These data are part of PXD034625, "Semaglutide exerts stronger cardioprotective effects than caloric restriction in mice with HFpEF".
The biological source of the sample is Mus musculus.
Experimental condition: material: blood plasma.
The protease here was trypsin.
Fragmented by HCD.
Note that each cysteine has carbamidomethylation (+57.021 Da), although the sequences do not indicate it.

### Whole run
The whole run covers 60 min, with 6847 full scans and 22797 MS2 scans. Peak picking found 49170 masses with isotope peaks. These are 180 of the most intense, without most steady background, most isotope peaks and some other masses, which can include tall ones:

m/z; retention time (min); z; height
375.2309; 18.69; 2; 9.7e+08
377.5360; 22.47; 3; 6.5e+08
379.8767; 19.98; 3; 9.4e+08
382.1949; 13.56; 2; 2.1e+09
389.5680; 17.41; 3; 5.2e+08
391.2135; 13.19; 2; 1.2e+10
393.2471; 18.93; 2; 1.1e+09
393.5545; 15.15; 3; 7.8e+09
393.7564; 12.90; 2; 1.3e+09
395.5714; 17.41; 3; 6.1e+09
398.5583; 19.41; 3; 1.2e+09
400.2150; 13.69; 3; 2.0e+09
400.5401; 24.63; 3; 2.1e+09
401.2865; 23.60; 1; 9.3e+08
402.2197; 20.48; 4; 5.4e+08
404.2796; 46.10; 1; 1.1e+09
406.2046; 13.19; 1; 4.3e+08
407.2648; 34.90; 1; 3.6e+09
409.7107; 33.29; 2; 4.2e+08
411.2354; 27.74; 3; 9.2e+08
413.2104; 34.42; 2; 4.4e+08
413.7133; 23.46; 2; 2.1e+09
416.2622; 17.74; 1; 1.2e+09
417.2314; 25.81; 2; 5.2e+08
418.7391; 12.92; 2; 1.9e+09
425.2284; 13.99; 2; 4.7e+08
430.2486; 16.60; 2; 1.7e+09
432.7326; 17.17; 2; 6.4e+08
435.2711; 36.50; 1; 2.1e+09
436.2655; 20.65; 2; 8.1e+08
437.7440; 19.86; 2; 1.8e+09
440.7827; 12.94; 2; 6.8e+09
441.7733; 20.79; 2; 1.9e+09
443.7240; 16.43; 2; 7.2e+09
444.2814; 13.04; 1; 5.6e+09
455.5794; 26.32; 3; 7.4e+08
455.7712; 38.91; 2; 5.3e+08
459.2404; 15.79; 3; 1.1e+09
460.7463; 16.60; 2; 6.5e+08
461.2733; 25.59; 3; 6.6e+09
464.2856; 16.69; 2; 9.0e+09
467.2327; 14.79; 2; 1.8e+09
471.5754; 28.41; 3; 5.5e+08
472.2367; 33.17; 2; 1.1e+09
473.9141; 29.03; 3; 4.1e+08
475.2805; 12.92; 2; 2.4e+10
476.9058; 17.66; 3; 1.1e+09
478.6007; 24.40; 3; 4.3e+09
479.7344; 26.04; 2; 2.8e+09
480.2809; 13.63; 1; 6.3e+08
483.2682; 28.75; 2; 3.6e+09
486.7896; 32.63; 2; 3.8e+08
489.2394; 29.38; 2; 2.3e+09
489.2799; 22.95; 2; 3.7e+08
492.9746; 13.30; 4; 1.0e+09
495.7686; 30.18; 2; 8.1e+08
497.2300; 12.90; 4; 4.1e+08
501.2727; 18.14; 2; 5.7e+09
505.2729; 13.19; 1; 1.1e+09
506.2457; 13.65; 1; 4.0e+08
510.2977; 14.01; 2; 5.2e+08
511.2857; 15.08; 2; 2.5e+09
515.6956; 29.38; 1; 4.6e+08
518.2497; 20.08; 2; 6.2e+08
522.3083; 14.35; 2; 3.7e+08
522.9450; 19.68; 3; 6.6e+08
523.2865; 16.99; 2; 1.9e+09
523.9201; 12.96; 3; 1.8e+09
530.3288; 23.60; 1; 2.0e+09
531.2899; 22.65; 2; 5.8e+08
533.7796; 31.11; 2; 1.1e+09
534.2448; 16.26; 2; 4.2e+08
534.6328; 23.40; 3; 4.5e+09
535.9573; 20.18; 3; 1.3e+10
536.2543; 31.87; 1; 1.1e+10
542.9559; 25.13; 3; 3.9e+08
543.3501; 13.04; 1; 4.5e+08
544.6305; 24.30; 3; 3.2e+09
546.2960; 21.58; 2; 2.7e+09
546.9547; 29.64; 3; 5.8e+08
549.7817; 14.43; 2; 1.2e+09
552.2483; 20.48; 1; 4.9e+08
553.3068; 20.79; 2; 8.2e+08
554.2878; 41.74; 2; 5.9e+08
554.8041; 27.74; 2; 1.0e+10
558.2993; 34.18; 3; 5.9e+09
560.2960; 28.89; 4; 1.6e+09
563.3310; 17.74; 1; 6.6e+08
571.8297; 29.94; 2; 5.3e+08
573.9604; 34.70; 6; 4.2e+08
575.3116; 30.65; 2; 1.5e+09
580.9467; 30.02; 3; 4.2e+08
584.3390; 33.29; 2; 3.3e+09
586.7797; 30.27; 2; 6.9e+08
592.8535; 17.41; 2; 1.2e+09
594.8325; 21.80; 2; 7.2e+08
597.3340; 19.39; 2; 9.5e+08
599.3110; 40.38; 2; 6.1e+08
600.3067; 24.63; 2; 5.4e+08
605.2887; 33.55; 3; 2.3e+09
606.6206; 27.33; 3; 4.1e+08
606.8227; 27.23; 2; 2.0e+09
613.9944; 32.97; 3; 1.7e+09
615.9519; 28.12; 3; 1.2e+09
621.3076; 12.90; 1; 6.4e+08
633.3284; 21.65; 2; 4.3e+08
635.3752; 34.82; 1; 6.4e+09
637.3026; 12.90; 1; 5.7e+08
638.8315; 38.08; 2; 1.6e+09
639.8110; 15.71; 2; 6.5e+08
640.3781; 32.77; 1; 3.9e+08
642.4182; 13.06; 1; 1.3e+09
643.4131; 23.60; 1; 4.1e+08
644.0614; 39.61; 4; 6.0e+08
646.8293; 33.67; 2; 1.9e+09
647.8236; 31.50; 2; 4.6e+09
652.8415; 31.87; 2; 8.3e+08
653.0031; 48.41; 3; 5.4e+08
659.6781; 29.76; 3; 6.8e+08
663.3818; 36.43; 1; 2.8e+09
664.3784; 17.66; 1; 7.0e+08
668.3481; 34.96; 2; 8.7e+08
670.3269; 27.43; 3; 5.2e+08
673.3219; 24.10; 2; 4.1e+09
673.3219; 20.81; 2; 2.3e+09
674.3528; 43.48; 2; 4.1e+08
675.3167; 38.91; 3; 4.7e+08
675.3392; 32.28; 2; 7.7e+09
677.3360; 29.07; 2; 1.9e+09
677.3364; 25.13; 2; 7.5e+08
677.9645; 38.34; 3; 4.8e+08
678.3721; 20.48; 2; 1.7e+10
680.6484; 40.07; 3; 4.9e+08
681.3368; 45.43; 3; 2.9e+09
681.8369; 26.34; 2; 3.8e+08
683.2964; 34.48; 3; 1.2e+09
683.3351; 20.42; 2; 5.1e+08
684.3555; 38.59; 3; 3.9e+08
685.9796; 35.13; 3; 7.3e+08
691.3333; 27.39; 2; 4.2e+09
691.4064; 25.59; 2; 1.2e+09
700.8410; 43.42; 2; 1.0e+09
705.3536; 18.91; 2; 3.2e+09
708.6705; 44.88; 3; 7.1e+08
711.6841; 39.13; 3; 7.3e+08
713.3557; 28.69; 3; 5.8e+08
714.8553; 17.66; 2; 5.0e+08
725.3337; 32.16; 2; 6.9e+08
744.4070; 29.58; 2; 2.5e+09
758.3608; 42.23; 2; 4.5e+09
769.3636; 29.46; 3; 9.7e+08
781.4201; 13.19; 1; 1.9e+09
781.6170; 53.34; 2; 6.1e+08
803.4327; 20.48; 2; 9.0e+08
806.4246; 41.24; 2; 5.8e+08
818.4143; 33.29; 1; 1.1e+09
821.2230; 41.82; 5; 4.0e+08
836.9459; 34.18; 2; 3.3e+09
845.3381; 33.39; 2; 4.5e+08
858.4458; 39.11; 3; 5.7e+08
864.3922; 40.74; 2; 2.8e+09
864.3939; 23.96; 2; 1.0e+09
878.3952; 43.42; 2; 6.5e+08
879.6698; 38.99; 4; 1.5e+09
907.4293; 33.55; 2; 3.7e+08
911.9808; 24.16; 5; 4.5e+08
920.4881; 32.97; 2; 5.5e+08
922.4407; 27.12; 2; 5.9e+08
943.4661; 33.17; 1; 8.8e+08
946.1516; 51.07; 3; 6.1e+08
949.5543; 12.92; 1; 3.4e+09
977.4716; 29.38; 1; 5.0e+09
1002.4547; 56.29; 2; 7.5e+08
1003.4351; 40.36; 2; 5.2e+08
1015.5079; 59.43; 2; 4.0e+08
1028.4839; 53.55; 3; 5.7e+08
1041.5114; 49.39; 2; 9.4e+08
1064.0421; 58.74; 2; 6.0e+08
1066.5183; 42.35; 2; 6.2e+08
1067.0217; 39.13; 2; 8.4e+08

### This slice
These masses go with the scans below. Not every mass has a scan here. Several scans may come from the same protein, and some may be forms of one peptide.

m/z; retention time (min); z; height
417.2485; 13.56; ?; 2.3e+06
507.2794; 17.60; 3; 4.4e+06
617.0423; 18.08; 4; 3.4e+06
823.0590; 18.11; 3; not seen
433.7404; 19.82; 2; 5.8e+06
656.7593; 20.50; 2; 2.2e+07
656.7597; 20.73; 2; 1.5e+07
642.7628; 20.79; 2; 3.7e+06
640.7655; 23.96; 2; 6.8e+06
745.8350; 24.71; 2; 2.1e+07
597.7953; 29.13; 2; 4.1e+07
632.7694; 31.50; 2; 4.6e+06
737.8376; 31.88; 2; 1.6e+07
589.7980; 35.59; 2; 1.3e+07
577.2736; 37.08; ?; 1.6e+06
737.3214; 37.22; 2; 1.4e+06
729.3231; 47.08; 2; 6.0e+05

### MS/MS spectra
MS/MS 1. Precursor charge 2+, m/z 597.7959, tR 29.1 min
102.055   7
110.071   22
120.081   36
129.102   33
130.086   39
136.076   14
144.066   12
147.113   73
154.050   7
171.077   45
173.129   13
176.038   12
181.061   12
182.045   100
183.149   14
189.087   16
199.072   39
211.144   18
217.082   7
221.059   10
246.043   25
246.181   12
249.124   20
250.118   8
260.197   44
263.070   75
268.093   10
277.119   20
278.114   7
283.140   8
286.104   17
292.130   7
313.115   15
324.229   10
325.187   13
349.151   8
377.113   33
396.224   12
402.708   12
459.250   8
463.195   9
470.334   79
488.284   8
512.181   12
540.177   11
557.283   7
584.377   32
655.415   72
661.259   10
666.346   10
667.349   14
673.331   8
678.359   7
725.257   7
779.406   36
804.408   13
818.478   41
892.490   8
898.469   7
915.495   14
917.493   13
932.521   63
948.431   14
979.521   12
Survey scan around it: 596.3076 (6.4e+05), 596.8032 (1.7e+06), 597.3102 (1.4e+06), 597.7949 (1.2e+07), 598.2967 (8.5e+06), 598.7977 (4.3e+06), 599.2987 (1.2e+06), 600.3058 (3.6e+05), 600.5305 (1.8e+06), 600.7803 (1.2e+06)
Peptide candidates:
1) DM(ox)NYANPIIK (prob. 99%)
Source protein: Complement C5 (C5, P06684)
Assignments: 129.102 -> y1-H2O+, 130.086 -> y1-NH3+, 136.076 -> imm. Y, 147.113 -> y1+, 183.149 -> int(PI-CO), 199.072 -> b2-CH4SO+, 211.144 -> int(PI), 250.118 -> int(NY-CO), 260.197 -> y2+, 263.070 -> b2+, 278.114 -> int(NY), 283.140 -> int(ANP), 313.115 -> b3-CH4SO+, 324.229 -> int(PII), 325.187 -> int(NPI), 349.151 -> int(NYA), 377.113 -> b3+, 396.224 -> int(ANPI), 463.195 -> int(NYAN), 470.334 -> y4+, 512.181 -> a4+, 540.177 -> b4+, 584.377 -> y5+, 655.415 -> y6+, 661.259 -> b6-CH4SO+, 725.257 -> b6+, 818.478 -> y7+, 915.495 -> y8-NH3+, 932.521 -> y8+

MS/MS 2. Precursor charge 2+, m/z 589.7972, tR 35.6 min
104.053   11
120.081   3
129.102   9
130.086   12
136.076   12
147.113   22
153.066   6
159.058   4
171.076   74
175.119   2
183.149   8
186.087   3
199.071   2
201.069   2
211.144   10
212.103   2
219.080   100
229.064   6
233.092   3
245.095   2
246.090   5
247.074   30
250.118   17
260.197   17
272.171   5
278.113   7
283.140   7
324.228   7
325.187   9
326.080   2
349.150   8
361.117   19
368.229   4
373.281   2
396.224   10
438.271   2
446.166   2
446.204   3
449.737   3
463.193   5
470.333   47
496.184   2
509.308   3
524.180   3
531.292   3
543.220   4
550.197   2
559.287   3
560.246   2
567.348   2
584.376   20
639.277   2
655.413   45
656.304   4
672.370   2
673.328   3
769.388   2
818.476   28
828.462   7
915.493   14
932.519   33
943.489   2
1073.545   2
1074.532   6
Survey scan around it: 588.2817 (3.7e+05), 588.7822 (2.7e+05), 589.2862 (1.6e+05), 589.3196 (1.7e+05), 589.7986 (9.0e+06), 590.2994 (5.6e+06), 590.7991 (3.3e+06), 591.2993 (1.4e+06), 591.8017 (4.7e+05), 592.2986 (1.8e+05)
Relative to scan 1, this peptide measures about 16.00 Da lighter. The peaks in common include scan 1's y1+, y2+, y4+, y5+, y6+, y7+ and y8+. Shifted by that mass: scan 1's b2+ to 247.074, b3+ to 361.117, b4+ to 524.180.
Peptide candidates:
1) DMNYANPIIK (prob. 99%)
Source protein: Complement C5 (C5, P06684)
Assignments: 104.053 -> imm. M, 129.102 -> y1-H2O+, 130.086 -> y1-NH3+, 136.076 -> imm. Y, 147.113 -> y1+, 183.149 -> int(PI-CO), 186.087 -> int(AN), 211.144 -> int(PI), 212.103 -> int(NP), 219.080 -> a2+, 229.064 -> b2-H2O+, 246.090 -> int(MN), 247.074 -> b2+, 250.118 -> int(NY-CO), 260.197 -> y2+, 278.113 -> int(NY), 283.140 -> int(ANP), 324.228 -> int(PII), 325.187 -> int(NPI), 349.150 -> int(NYA), 361.117 -> b3+, 373.281 -> y3+, 396.224 -> int(ANPI), 438.271 -> int(NPII), 446.204 -> int(YANP), 463.193 -> int(NYAN), 470.333 -> y4+, 496.184 -> a4+, 524.180 -> b4+, 567.348 -> y5-NH3+, 584.376 -> y5+, 655.413 -> y6+, 818.476 -> y7+, 915.493 -> y8-NH3+, 932.519 -> y8+

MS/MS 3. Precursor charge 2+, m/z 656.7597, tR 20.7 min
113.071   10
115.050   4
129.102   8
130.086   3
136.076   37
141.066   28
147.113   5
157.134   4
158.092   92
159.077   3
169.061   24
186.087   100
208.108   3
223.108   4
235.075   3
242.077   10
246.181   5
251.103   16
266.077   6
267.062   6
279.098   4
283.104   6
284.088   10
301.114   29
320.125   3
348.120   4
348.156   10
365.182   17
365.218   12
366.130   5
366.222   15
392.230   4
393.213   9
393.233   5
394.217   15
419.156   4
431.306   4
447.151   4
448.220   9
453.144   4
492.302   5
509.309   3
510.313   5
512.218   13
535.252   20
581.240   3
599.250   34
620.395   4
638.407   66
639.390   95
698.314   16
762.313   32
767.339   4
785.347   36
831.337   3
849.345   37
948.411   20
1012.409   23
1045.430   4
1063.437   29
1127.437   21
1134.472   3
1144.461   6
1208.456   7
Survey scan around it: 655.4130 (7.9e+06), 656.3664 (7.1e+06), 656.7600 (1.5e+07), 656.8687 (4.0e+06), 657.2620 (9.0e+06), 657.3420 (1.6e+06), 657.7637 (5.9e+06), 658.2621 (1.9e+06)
Peptide candidates:
1) NADYSYSM(ox)W(diox)K (prob. 90%)
Source protein: Complement C5 (C5, P06684)
Assignments: 129.102 -> y1-H2O+, 130.086 -> y1-NH3+, 136.076 -> imm. Y, 147.113 -> y1+, 158.092 -> a2+, 169.061 -> b2-NH3+, 186.087 -> b2+, 223.108 -> int(YS-CO), 235.075 -> int(SM(ox)), 251.103 -> int(YS), 279.098 -> int(DY), 283.104 -> b3-H2O+, 284.088 -> b3-NH3+, 301.114 -> b3+, 348.120 -> int(DYS-H2O), 348.156 -> y2-NH3+, 365.182 -> y2+, 366.130 -> int(DYS), 447.151 -> b4-NH3+, 448.220 -> y3-CH4SO+, 453.144 -> int(SM(ox)W(diox)), 512.218 -> y3+, 535.252 -> y4-CH4SO+, 581.240 -> y4-H2O+, 599.250 -> y4+, 698.314 -> y5-CH4SO+, 762.313 -> y5+, 785.347 -> y6-CH4SO+, 831.337 -> y6-H2O+, 849.345 -> y6+, 948.411 -> y7-CH4SO+, 1012.409 -> y7+, 1063.437 -> y8-CH4SO+, 1127.437 -> y8+, 1134.472 -> y9-CH4SO+

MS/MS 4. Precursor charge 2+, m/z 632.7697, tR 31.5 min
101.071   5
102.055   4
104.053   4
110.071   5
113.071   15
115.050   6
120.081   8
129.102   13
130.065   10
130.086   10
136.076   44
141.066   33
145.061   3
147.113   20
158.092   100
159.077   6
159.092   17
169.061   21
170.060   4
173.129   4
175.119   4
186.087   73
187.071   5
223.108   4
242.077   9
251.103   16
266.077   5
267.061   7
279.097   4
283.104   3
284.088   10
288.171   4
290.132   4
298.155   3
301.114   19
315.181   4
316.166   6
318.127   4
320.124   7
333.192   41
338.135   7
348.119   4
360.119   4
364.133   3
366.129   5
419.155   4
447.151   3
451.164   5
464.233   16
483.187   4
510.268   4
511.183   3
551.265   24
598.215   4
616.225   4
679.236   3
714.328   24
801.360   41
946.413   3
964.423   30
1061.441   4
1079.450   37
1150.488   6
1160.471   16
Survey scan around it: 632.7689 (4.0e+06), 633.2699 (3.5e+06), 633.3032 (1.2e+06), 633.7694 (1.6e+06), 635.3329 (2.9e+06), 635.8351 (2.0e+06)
Compared with scan 3, this peptide measures about 47.98 Da lighter. Recurring here: scan 3's b2+, b3+ and y1+. Shifted by that mass: scan 3's y3+ to 464.233, y4+ to 551.265, y5+ to 714.328, y6+ to 801.360, y7+ to 964.423.
Peptide candidates:
1) NADYSYSMWK (prob. 99%)
Source protein: Complement C5 (C5, P06684)
Assignments: 104.053 -> imm. M, 129.102 -> y1-H2O+, 130.086 -> y1-NH3+, 136.076 -> imm. Y, 147.113 -> y1+, 158.092 -> a2+, 159.077 -> int(AD-CO), 159.092 -> imm. W, 169.061 -> b2-NH3+, 186.087 -> b2+, 187.071 -> int(AD), 223.108 -> int(YS-CO), 251.103 -> int(YS), 279.097 -> int(DY), 283.104 -> b3-H2O+, 284.088 -> b3-NH3+, 290.132 -> int(MW-CO), 301.114 -> b3+, 315.181 -> y2-H2O+, 316.166 -> y2-NH3+, 318.127 -> int(MW), 320.124 -> int(SYS-H2O), 333.192 -> y2+, 338.135 -> int(SYS), 348.119 -> int(DYS-H2O), 366.129 -> int(DYS), 447.151 -> b4-NH3+, 464.233 -> y3+, 551.265 -> y4+, 714.328 -> y5+, 801.360 -> y6+, 946.413 -> y7-H2O+, 964.423 -> y7+, 1061.441 -> y8-H2O+, 1079.450 -> y8+, 1150.488 -> y9+

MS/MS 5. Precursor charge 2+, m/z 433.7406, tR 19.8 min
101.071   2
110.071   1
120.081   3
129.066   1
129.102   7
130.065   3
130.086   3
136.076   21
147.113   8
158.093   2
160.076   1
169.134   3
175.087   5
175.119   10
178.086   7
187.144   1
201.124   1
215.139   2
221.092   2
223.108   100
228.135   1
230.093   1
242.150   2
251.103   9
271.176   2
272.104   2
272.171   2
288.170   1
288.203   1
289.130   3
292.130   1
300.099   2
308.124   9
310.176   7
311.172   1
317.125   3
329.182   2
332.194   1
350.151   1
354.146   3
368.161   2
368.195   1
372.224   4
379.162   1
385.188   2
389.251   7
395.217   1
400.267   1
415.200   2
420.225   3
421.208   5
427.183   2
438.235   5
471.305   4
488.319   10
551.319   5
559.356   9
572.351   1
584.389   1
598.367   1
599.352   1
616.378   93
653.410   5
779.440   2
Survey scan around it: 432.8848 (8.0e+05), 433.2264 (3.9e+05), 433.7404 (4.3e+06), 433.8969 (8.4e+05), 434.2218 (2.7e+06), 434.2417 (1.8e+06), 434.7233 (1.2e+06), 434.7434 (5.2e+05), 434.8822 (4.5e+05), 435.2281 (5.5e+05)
Peptide candidates:
1) SYGAVTLR (prob. 99%)
Source protein: H-2 class I histocompatibility antigen, Q7 alpha chain (H2-Q7, P14429) (or a close relative)
Assignments: 101.071 -> int(GA-CO), 129.066 -> int(GA), 136.076 -> imm. Y, 158.093 -> y1-NH3+, 175.119 -> y1+, 187.144 -> int(TL-CO), 201.124 -> int(VT), 215.139 -> int(TL), 221.092 -> int(YG), 223.108 -> a2+, 228.135 -> int(GAV), 251.103 -> b2+, 271.176 -> y2-NH3+, 288.203 -> y2+, 292.130 -> int(YGA), 308.124 -> b3+, 329.182 -> int(GAVT), 372.224 -> y3-NH3+, 379.162 -> b4+, 389.251 -> y3+, 488.319 -> y4+, 559.356 -> y5+, 598.367 -> y6-H2O+, 599.352 -> y6-NH3+, 616.378 -> y6+, 779.440 -> y7+

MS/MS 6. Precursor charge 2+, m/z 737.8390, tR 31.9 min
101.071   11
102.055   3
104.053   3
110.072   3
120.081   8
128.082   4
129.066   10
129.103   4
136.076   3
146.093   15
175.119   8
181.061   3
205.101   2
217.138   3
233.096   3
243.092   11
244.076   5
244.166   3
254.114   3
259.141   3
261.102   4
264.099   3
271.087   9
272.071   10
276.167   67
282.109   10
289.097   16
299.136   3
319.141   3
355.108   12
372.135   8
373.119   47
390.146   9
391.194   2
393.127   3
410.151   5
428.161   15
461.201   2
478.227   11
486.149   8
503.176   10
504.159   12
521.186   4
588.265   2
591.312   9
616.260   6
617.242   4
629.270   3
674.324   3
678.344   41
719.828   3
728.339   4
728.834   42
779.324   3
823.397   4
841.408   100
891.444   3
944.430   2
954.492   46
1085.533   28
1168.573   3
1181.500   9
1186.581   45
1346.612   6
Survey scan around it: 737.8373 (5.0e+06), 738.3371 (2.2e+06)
Peptide candidates:
1) QCTMIYSISDTR (prob. 99%)
Source protein: Complement C5 (C5, P06684)
Assignments: 101.071 -> a1+, 104.053 -> imm. M, 136.076 -> imm. Y, 175.119 -> y1+, 205.101 -> int(TM-CO), 233.096 -> int(TM), 259.141 -> y2-NH3+, 261.102 -> a2+, 271.087 -> b2-H2O+, 272.071 -> b2-NH3+, 276.167 -> y2+, 289.097 -> b2+, 372.135 -> b3-H2O+, 373.119 -> b3-NH3+, 390.146 -> b3+, 391.194 -> y3+, 393.127 -> int(CTM), 461.201 -> y4-NH3+, 478.227 -> y4+, 503.176 -> b4-H2O+, 504.159 -> b4-NH3+, 521.186 -> b4+, 591.312 -> y5+, 616.260 -> b5-H2O+, 617.242 -> b5-NH3+, 678.344 -> y6+, 728.834 -> p-H2O++, 779.324 -> b6-H2O+, 823.397 -> y7-H2O+, 841.408 -> y7+, 954.492 -> y8+, 1085.533 -> y9+, 1168.573 -> y10-H2O+, 1181.500 -> b10-H2O+, 1186.581 -> y10+, 1346.612 -> y11+

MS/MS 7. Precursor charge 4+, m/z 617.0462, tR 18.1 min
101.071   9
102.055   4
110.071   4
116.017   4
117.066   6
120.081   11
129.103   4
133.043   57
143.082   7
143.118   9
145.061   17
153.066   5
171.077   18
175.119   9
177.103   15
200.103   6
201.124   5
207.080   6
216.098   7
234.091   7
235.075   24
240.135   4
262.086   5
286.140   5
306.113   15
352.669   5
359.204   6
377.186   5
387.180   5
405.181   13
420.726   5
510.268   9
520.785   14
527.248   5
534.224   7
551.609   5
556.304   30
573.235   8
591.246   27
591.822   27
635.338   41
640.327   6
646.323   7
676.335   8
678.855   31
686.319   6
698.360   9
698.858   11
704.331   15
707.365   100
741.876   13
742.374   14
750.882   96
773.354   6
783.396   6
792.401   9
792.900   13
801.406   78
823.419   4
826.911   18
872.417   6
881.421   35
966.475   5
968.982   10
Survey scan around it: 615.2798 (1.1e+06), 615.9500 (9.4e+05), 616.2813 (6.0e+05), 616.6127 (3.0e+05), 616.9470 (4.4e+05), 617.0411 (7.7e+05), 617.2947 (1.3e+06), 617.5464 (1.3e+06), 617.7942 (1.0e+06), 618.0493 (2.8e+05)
Peptide candidates:
1) M(ox)SAVEGICTSGSSAASLHTSRPSR (prob. 99%)
Source protein: Complement C5 (C5, P06684)
Assignments: 102.055 -> imm. E, 110.071 -> imm. H, 117.066 -> int(SG-CO), 133.043 -> imm. C(cam), 143.082 -> int(AA), 145.061 -> int(SG), 171.077 -> b2-CH4SO+, 175.119 -> y1+, 201.124 -> int(SL), 207.080 -> a2+, 234.091 -> int(CT-CO), 235.075 -> b2+, 262.086 -> int(CT), 286.140 -> int(VEG), 306.113 -> b3+, 359.204 -> y3+, 377.186 -> a4+, 405.181 -> b4+, 420.726 -> y7++, 520.785 -> y9++, 527.248 -> b6-CH4SO+, 534.224 -> b5+, 556.304 -> y10++, 573.235 -> b6-H2O+, 591.246 -> b6+, 591.822 -> y11++, 635.338 -> y12++, 640.327 -> b7-CH4SO+, 676.335 -> a7+, 678.855 -> y13++, 686.319 -> b7-H2O+, 698.360 -> y14-H2O++, 698.858 -> y14-NH3++, 704.331 -> b7+, 707.365 -> y14++, 741.876 -> y15-H2O++, 742.374 -> y15-NH3++, 750.882 -> y15++, 792.401 -> y16-H2O++, 792.900 -> y16-NH3++, 801.406 -> y16++, 823.419 -> y7-NH3+, 872.417 -> y17-H2O++, 881.421 -> y17++, 966.475 -> y19++

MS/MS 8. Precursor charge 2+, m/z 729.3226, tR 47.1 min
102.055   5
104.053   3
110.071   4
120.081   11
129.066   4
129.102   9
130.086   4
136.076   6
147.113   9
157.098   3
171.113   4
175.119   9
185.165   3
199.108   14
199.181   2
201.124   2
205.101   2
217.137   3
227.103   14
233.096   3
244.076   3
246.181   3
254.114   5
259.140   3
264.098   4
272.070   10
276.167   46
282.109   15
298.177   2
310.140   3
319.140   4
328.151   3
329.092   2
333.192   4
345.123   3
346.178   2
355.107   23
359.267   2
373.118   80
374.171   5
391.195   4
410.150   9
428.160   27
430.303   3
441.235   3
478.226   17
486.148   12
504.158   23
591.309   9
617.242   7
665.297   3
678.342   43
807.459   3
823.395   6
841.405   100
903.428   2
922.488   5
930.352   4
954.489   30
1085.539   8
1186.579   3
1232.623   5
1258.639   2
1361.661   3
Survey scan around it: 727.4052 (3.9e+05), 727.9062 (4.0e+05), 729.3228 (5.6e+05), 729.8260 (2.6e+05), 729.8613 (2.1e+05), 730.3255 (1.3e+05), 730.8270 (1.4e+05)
Compared with scan 6, the neutral mass is about 17.03 Da lighter. The peaks in common include scan 6's y3+, y4+, y5+, y6+, y7+, y8+, y9+ and y10+. Shifted by that mass: that scan's b2+ to 272.070, b3+ to 373.118, b4+ to 504.158.
Peptide candidates:
1) (pyro)-QCTMIYSISDTR (prob. 99%)
Source protein: Complement C5 (C5, P06684)
Assignments: 104.053 -> imm. M, 136.076 -> imm. Y, 175.119 -> y1+, 201.124 -> int(SI), 205.101 -> int(TM-CO), 233.096 -> int(TM), 244.076 -> a2+, 259.140 -> y2-NH3+, 272.070 -> b2+, 276.167 -> y2+, 345.123 -> a3+, 346.178 -> int(TMI), 355.107 -> b3-H2O+, 373.118 -> b3+, 374.171 -> y3-NH3+, 391.195 -> y3+, 478.226 -> y4+, 486.148 -> b4-H2O+, 504.158 -> b4+, 591.309 -> y5+, 617.242 -> b5+, 665.297 -> y11-NH3++, 678.342 -> y6+, 823.395 -> y7-H2O+, 841.405 -> y7+, 954.489 -> y8+, 1085.539 -> y9+, 1186.579 -> y10+

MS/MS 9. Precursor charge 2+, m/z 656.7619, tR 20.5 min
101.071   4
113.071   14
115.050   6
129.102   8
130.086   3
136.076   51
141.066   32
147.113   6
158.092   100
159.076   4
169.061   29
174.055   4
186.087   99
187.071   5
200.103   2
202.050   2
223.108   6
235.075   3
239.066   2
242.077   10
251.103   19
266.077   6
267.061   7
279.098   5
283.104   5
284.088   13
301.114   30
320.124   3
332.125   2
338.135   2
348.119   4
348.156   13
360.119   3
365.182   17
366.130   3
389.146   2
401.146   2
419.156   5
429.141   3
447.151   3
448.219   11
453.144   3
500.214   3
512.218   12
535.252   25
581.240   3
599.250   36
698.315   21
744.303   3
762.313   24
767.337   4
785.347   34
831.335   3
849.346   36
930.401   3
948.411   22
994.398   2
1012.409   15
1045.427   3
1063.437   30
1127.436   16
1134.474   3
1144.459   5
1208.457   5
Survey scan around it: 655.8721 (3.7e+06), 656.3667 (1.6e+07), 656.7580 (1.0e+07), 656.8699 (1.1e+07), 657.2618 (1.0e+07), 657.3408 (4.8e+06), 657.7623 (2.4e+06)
Same precursor as scan 3 and at about the same time. Recurring here: scan 3's y1+, y2+, y3+, y4+, y5+, y6+, y7+ and y8+.
Peptide candidates:
1) NADYSYSM(ox)W(diox)K (prob. 90%)
Source protein: Complement C5 (C5, P06684)
Assignments: 129.102 -> y1-H2O+, 130.086 -> y1-NH3+, 136.076 -> imm. Y, 147.113 -> y1+, 158.092 -> a2+, 159.076 -> int(AD-CO), 169.061 -> b2-NH3+, 186.087 -> b2+, 187.071 -> int(AD), 223.108 -> int(YS-CO), 235.075 -> int(SM(ox)), 251.103 -> int(YS), 279.098 -> int(DY), 283.104 -> b3-H2O+, 284.088 -> b3-NH3+, 301.114 -> b3+, 320.124 -> int(SYS-H2O), 338.135 -> int(SYS), 348.119 -> int(DYS-H2O), 348.156 -> y2-NH3+, 365.182 -> y2+, 366.130 -> int(DYS), 447.151 -> b4-NH3+, 448.219 -> y3-CH4SO+, 453.144 -> int(SM(ox)W(diox)), 512.218 -> y3+, 535.252 -> y4-CH4SO+, 581.240 -> y4-H2O+, 599.250 -> y4+, 698.315 -> y5-CH4SO+, 744.303 -> y5-H2O+, 762.313 -> y5+, 785.347 -> y6-CH4SO+, 831.335 -> y6-H2O+, 849.346 -> y6+, 948.411 -> y7-CH4SO+, 994.398 -> y7-H2O+, 1012.409 -> y7+, 1063.437 -> y8-CH4SO+, 1127.436 -> y8+, 1134.474 -> y9-CH4SO+

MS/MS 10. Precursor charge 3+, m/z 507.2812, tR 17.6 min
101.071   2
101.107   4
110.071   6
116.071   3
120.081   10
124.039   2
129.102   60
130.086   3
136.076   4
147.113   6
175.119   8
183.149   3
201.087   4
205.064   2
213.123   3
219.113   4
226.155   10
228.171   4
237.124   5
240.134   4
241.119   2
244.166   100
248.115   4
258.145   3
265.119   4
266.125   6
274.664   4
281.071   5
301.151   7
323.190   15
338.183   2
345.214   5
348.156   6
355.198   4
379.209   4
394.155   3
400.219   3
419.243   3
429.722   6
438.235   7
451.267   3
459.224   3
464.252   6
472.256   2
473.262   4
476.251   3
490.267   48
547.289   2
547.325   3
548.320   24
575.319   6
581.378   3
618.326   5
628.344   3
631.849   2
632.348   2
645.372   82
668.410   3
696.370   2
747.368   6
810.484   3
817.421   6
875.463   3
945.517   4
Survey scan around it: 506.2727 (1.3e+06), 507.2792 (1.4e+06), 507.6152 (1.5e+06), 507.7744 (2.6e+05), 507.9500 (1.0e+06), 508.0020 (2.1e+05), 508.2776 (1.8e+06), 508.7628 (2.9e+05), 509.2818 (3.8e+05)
Peptide candidates:
1) KEAFVKGDPPIYR (prob. 99%)
Source protein: Complement C5 (C5, P06684)
Assignments: 101.107 -> a1+, 120.081 -> imm. F, 136.076 -> imm. Y, 175.119 -> y1+, 240.134 -> b2-H2O+, 241.119 -> b2-NH3+, 258.145 -> b2+, 274.664 -> y4++, 301.151 -> int(KGD), 323.190 -> y5++, 338.183 -> y2+, 348.156 -> int(EAF), 400.219 -> int(VKGD), 429.722 -> b8-NH3++, 438.235 -> b8++, 451.267 -> y3+, 459.224 -> b4-NH3+, 464.252 -> y8-H2O++, 473.262 -> y8++, 476.251 -> b4+, 547.325 -> a5+, 548.320 -> y4+, 575.319 -> b5+, 628.344 -> y5-NH3+, 631.849 -> y11++, 632.348 -> y11++ M+1, 645.372 -> y5+, 696.370 -> y12++, 817.421 -> y7+, 875.463 -> b8+, 945.517 -> y8+

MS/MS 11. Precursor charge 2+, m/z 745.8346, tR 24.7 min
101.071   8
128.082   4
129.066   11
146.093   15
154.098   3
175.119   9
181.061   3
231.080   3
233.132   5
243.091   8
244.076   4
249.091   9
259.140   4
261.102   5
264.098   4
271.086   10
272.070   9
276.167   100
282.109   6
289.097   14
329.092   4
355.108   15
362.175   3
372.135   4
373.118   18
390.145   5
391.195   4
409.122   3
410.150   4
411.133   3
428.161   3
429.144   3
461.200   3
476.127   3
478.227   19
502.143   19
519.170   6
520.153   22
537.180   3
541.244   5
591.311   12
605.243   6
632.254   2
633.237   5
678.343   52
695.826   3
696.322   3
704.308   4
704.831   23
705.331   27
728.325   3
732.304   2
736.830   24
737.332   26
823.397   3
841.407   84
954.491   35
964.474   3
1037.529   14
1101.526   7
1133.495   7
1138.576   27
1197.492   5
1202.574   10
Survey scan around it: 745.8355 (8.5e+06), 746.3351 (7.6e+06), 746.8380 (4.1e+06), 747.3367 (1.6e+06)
Compared with scan 6, this peptide measures about 15.99 Da heavier. The peaks in common include that scan's y1+, y2+, y3+, y4+, y5+, y6+, y7+ and y8+. Shifted by that mass: scan 6's b4+ to 537.180, y9+ to 1101.526, y10+ to 1202.574.
Peptide candidates:
1) QCTM(ox)IYSISDTR (prob. 99%)
Source protein: Complement C5 (C5, P06684)
Assignments: 101.071 -> a1+, 175.119 -> y1+, 231.080 -> int(TM(ox)-H2O), 249.091 -> int(TM(ox)), 259.140 -> y2-NH3+, 261.102 -> a2+, 271.086 -> b2-H2O+, 272.070 -> b2-NH3+, 276.167 -> y2+, 289.097 -> b2+, 362.175 -> int(TM(ox)I), 372.135 -> b3-H2O+, 373.118 -> b3-NH3+, 390.145 -> b3+, 391.195 -> y3+, 409.122 -> int(CTM(ox)), 461.200 -> y4-NH3+, 478.227 -> y4+, 519.170 -> b4-H2O+, 520.153 -> b4-NH3+, 537.180 -> b4+, 591.311 -> y5+, 632.254 -> b5-H2O+, 633.237 -> b5-NH3+, 678.343 -> y6+, 736.830 -> p-H2O++, 737.332 -> p-H2O++ M+1, 823.397 -> y7-H2O+, 841.407 -> y7+, 954.491 -> y8+, 1037.529 -> y9-CH4SO+, 1101.526 -> y9+, 1138.576 -> y10-CH4SO+, 1197.492 -> b10-H2O+, 1202.574 -> y10+

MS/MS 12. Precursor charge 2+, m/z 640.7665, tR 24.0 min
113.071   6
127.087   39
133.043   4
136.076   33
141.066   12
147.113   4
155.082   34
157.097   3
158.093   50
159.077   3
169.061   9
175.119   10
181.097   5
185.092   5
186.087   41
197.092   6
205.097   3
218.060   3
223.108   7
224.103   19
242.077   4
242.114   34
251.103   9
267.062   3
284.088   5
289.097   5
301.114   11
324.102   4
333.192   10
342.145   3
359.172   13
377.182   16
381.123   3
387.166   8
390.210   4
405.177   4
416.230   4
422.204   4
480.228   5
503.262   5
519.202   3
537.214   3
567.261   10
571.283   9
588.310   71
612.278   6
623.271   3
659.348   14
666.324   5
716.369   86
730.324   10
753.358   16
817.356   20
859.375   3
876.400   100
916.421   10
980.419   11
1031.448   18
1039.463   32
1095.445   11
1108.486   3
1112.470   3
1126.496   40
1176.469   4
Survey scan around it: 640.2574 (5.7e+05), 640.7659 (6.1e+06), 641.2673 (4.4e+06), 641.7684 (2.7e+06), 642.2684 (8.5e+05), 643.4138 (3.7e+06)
Against scan 4, this peptide measures about 15.99 Da heavier. The peaks in common include that scan's b2+, b3+, y1+ and y2+. Shifted by that mass: that scan's y3+ to 480.228, y4+ to 567.261, y5+ to 730.324, y6+ to 817.356, y7+ to 980.419.
Peptide candidates:
1) NADYSYSM(ox)WK (prob. 99%)
Source protein: Complement C5 (C5, P06684)
Assignments: 136.076 -> imm. Y, 147.113 -> y1+, 158.093 -> a2+, 169.061 -> b2-NH3+, 186.087 -> b2+, 284.088 -> b3-NH3+, 301.114 -> b3+, 333.192 -> y2+, 416.230 -> y3-CH4SO+, 480.228 -> y3+, 503.262 -> y4-CH4SO+, 567.261 -> y4+, 666.324 -> y5-CH4SO+, 730.324 -> y5+, 753.358 -> y6-CH4SO+, 817.356 -> y6+, 916.421 -> y7-CH4SO+, 980.419 -> y7+, 1031.448 -> y8-CH4SO+, 1095.445 -> y8+

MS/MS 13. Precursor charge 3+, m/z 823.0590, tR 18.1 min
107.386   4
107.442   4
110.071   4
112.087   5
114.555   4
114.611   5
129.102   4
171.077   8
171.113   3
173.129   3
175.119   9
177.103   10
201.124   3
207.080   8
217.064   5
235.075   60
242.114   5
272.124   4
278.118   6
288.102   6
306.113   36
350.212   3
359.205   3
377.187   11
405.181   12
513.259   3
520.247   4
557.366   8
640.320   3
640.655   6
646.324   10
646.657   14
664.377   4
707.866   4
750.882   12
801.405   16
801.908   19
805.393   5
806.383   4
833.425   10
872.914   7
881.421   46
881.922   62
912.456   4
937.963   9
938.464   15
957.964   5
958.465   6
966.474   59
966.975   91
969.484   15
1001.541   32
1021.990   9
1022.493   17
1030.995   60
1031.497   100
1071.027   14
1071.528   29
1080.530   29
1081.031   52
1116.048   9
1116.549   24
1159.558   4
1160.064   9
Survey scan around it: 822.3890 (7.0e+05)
Peptide candidates:
1) M(ox)SAVEGICTSGSSAASLHTSRPSR selected as M+2 (prob. 90%)
Source protein: Complement C5 (C5, P06684)
Assignments: 110.071 -> imm. H, 112.087 -> imm. R-NH3, 171.077 -> b2-CH4SO+, 171.113 -> int(AV), 173.129 -> int(SL-CO), 175.119 -> y1+, 201.124 -> int(SL), 207.080 -> a2+, 217.064 -> b2-H2O+, 235.075 -> b2+, 242.114 -> b3-CH4SO+, 278.118 -> a3+, 288.102 -> b3-H2O+, 306.113 -> b3+, 359.205 -> y3+, 377.187 -> a4+, 405.181 -> b4+, 750.882 -> y15++, 801.405 -> y16++, 801.908 -> y16++ M+1, 872.914 -> y17-NH3++, 881.421 -> y17++, 881.922 -> y17++ M+1, 937.963 -> y18++, 938.464 -> y18++ M+1, 957.964 -> y19-NH3++, 958.465 -> y19-NH3++ M+1, 966.474 -> y19++, 966.975 -> y19++ M+1, 1021.990 -> y20-H2O++, 1022.493 -> y20-H2O++ M+1, 1030.995 -> y20++, 1031.497 -> y20++ M+1, 1071.528 -> y21-H2O++, 1080.530 -> y21++, 1081.031 -> y21++ M+1, 1116.048 -> y22++, 1116.549 -> y22++ M+1, 1159.558 -> y23++, 1160.064 -> y23++ M+1

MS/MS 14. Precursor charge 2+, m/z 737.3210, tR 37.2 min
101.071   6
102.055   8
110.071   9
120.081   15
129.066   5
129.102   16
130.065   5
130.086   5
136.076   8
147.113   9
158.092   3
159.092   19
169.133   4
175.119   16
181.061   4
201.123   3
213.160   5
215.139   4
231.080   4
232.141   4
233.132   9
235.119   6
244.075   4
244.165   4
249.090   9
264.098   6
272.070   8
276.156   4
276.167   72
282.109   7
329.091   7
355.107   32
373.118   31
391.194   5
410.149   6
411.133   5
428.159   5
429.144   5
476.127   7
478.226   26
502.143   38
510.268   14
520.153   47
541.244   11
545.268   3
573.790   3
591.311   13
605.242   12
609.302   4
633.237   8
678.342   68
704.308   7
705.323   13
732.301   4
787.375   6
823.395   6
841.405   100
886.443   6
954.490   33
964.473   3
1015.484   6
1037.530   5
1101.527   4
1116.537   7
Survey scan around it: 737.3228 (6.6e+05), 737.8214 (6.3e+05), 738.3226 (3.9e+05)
Compared with scan 8, this peptide measures about 16.00 Da heavier. Shared peaks include scan 8's y1+, y2+, y3+, y4+, y5+, y6+, y7+ and y8+. Moved by the same mass: scan 8's b4+ to 520.153, b5+ to 633.237, y9+ to 1101.527.
Peptide candidates:
1) (pyro)-QCTM(ox)IYSISDTR (prob. 99%)
Source protein: Complement C5 (C5, P06684)
Assignments: 101.071 -> imm. Q, 136.076 -> imm. Y, 158.092 -> y1-NH3+, 175.119 -> y1+, 201.123 -> int(SI), 231.080 -> int(TM(ox)-H2O), 244.075 -> a2+, 249.090 -> int(TM(ox)), 272.070 -> b2+, 276.167 -> y2+, 355.107 -> b3-H2O+, 373.118 -> b3+, 391.194 -> y3+, 478.226 -> y4+, 502.143 -> b4-H2O+, 520.153 -> b4+, 591.311 -> y5+, 605.242 -> a5+, 633.237 -> b5+, 678.342 -> y6+, 705.323 -> p-CH4SO++, 732.301 -> b6-CH4SO+, 823.395 -> y7-H2O+, 841.405 -> y7+, 954.490 -> y8+, 1037.530 -> y9-CH4SO+, 1101.527 -> y9+

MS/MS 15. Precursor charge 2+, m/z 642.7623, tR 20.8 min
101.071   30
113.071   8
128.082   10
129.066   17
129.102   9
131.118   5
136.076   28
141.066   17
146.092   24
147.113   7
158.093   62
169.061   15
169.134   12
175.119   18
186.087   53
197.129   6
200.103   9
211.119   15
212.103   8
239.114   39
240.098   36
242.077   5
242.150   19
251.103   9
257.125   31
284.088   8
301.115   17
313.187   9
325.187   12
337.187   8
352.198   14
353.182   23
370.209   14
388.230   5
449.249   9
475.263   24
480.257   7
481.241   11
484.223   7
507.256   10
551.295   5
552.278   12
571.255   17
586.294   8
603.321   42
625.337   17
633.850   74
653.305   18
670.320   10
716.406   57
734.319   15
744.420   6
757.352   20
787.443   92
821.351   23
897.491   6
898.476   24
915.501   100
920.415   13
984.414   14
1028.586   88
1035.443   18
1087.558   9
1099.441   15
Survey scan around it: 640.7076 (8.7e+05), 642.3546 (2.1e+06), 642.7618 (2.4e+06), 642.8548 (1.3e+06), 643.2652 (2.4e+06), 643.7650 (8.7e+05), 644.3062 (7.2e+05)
Compared with scan 12, the neutral mass is about 3.99 Da heavier. The peaks in common include scan 12's b2+, b3+ and y1+. Shifted by that mass: scan 12's y2+ to 337.187, y3+ to 484.223, y4+ to 571.255, y5+ to 734.319, y6+ to 821.351.
Peptide candidates:
1) NADYSYSM(ox)W(kyn)K (prob. 90%)
Source protein: Complement C5 (C5, P06684)
Assignments: 129.102 -> y1-H2O+, 136.076 -> imm. Y, 147.113 -> y1+, 158.093 -> a2+, 169.061 -> b2-NH3+, 186.087 -> b2+, 284.088 -> b3-NH3+, 301.115 -> b3+, 337.187 -> y2+, 484.223 -> y3+, 507.256 -> y4-CH4SO+, 571.255 -> y4+, 670.320 -> y5-CH4SO+, 734.319 -> y5+, 757.352 -> y6-CH4SO+, 821.351 -> y6+, 920.415 -> y7-CH4SO+, 984.414 -> y7+, 1035.443 -> y8-CH4SO+, 1099.441 -> y8+

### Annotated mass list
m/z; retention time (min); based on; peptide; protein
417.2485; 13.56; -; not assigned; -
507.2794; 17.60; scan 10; KEAFVKGDPPIYR; C5
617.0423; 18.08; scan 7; M(ox)SAVEGICTSGSSAASLHTSRPSR; C5
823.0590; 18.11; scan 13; M(ox)SAVEGICTSGSSAASLHTSRPSR selected as M+2; C5
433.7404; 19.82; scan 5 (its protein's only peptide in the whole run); SYGAVTLR; H2-Q7 (or a close relative) (rests on one peptide)
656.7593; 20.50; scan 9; NADYSYSM(ox)W(diox)K; C5
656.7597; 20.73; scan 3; NADYSYSM(ox)W(diox)K; C5
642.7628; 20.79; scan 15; NADYSYSM(ox)W(kyn)K; C5
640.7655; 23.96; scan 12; NADYSYSM(ox)WK; C5
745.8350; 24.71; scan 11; QCTM(ox)IYSISDTR; C5
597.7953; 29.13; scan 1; DM(ox)NYANPIIK; C5
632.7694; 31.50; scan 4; NADYSYSMWK; C5
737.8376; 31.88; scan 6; QCTMIYSISDTR; C5
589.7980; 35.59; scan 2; DMNYANPIIK; C5
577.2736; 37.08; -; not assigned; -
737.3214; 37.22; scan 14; (pyro)-QCTM(ox)IYSISDTR; C5
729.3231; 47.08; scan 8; (pyro)-QCTMIYSISDTR; C5

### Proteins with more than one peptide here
- Scans 1, 2, 3, 4, 6, 7, 8, 9, 10, 11, 12, 13, 14 and 15: 5 peptides of Complement C5 (C5, P06684). These scans cover residues 863-886, 1065-1074, 1218-1230, 1267-1276 and 1508-1519 of its 1680 residues.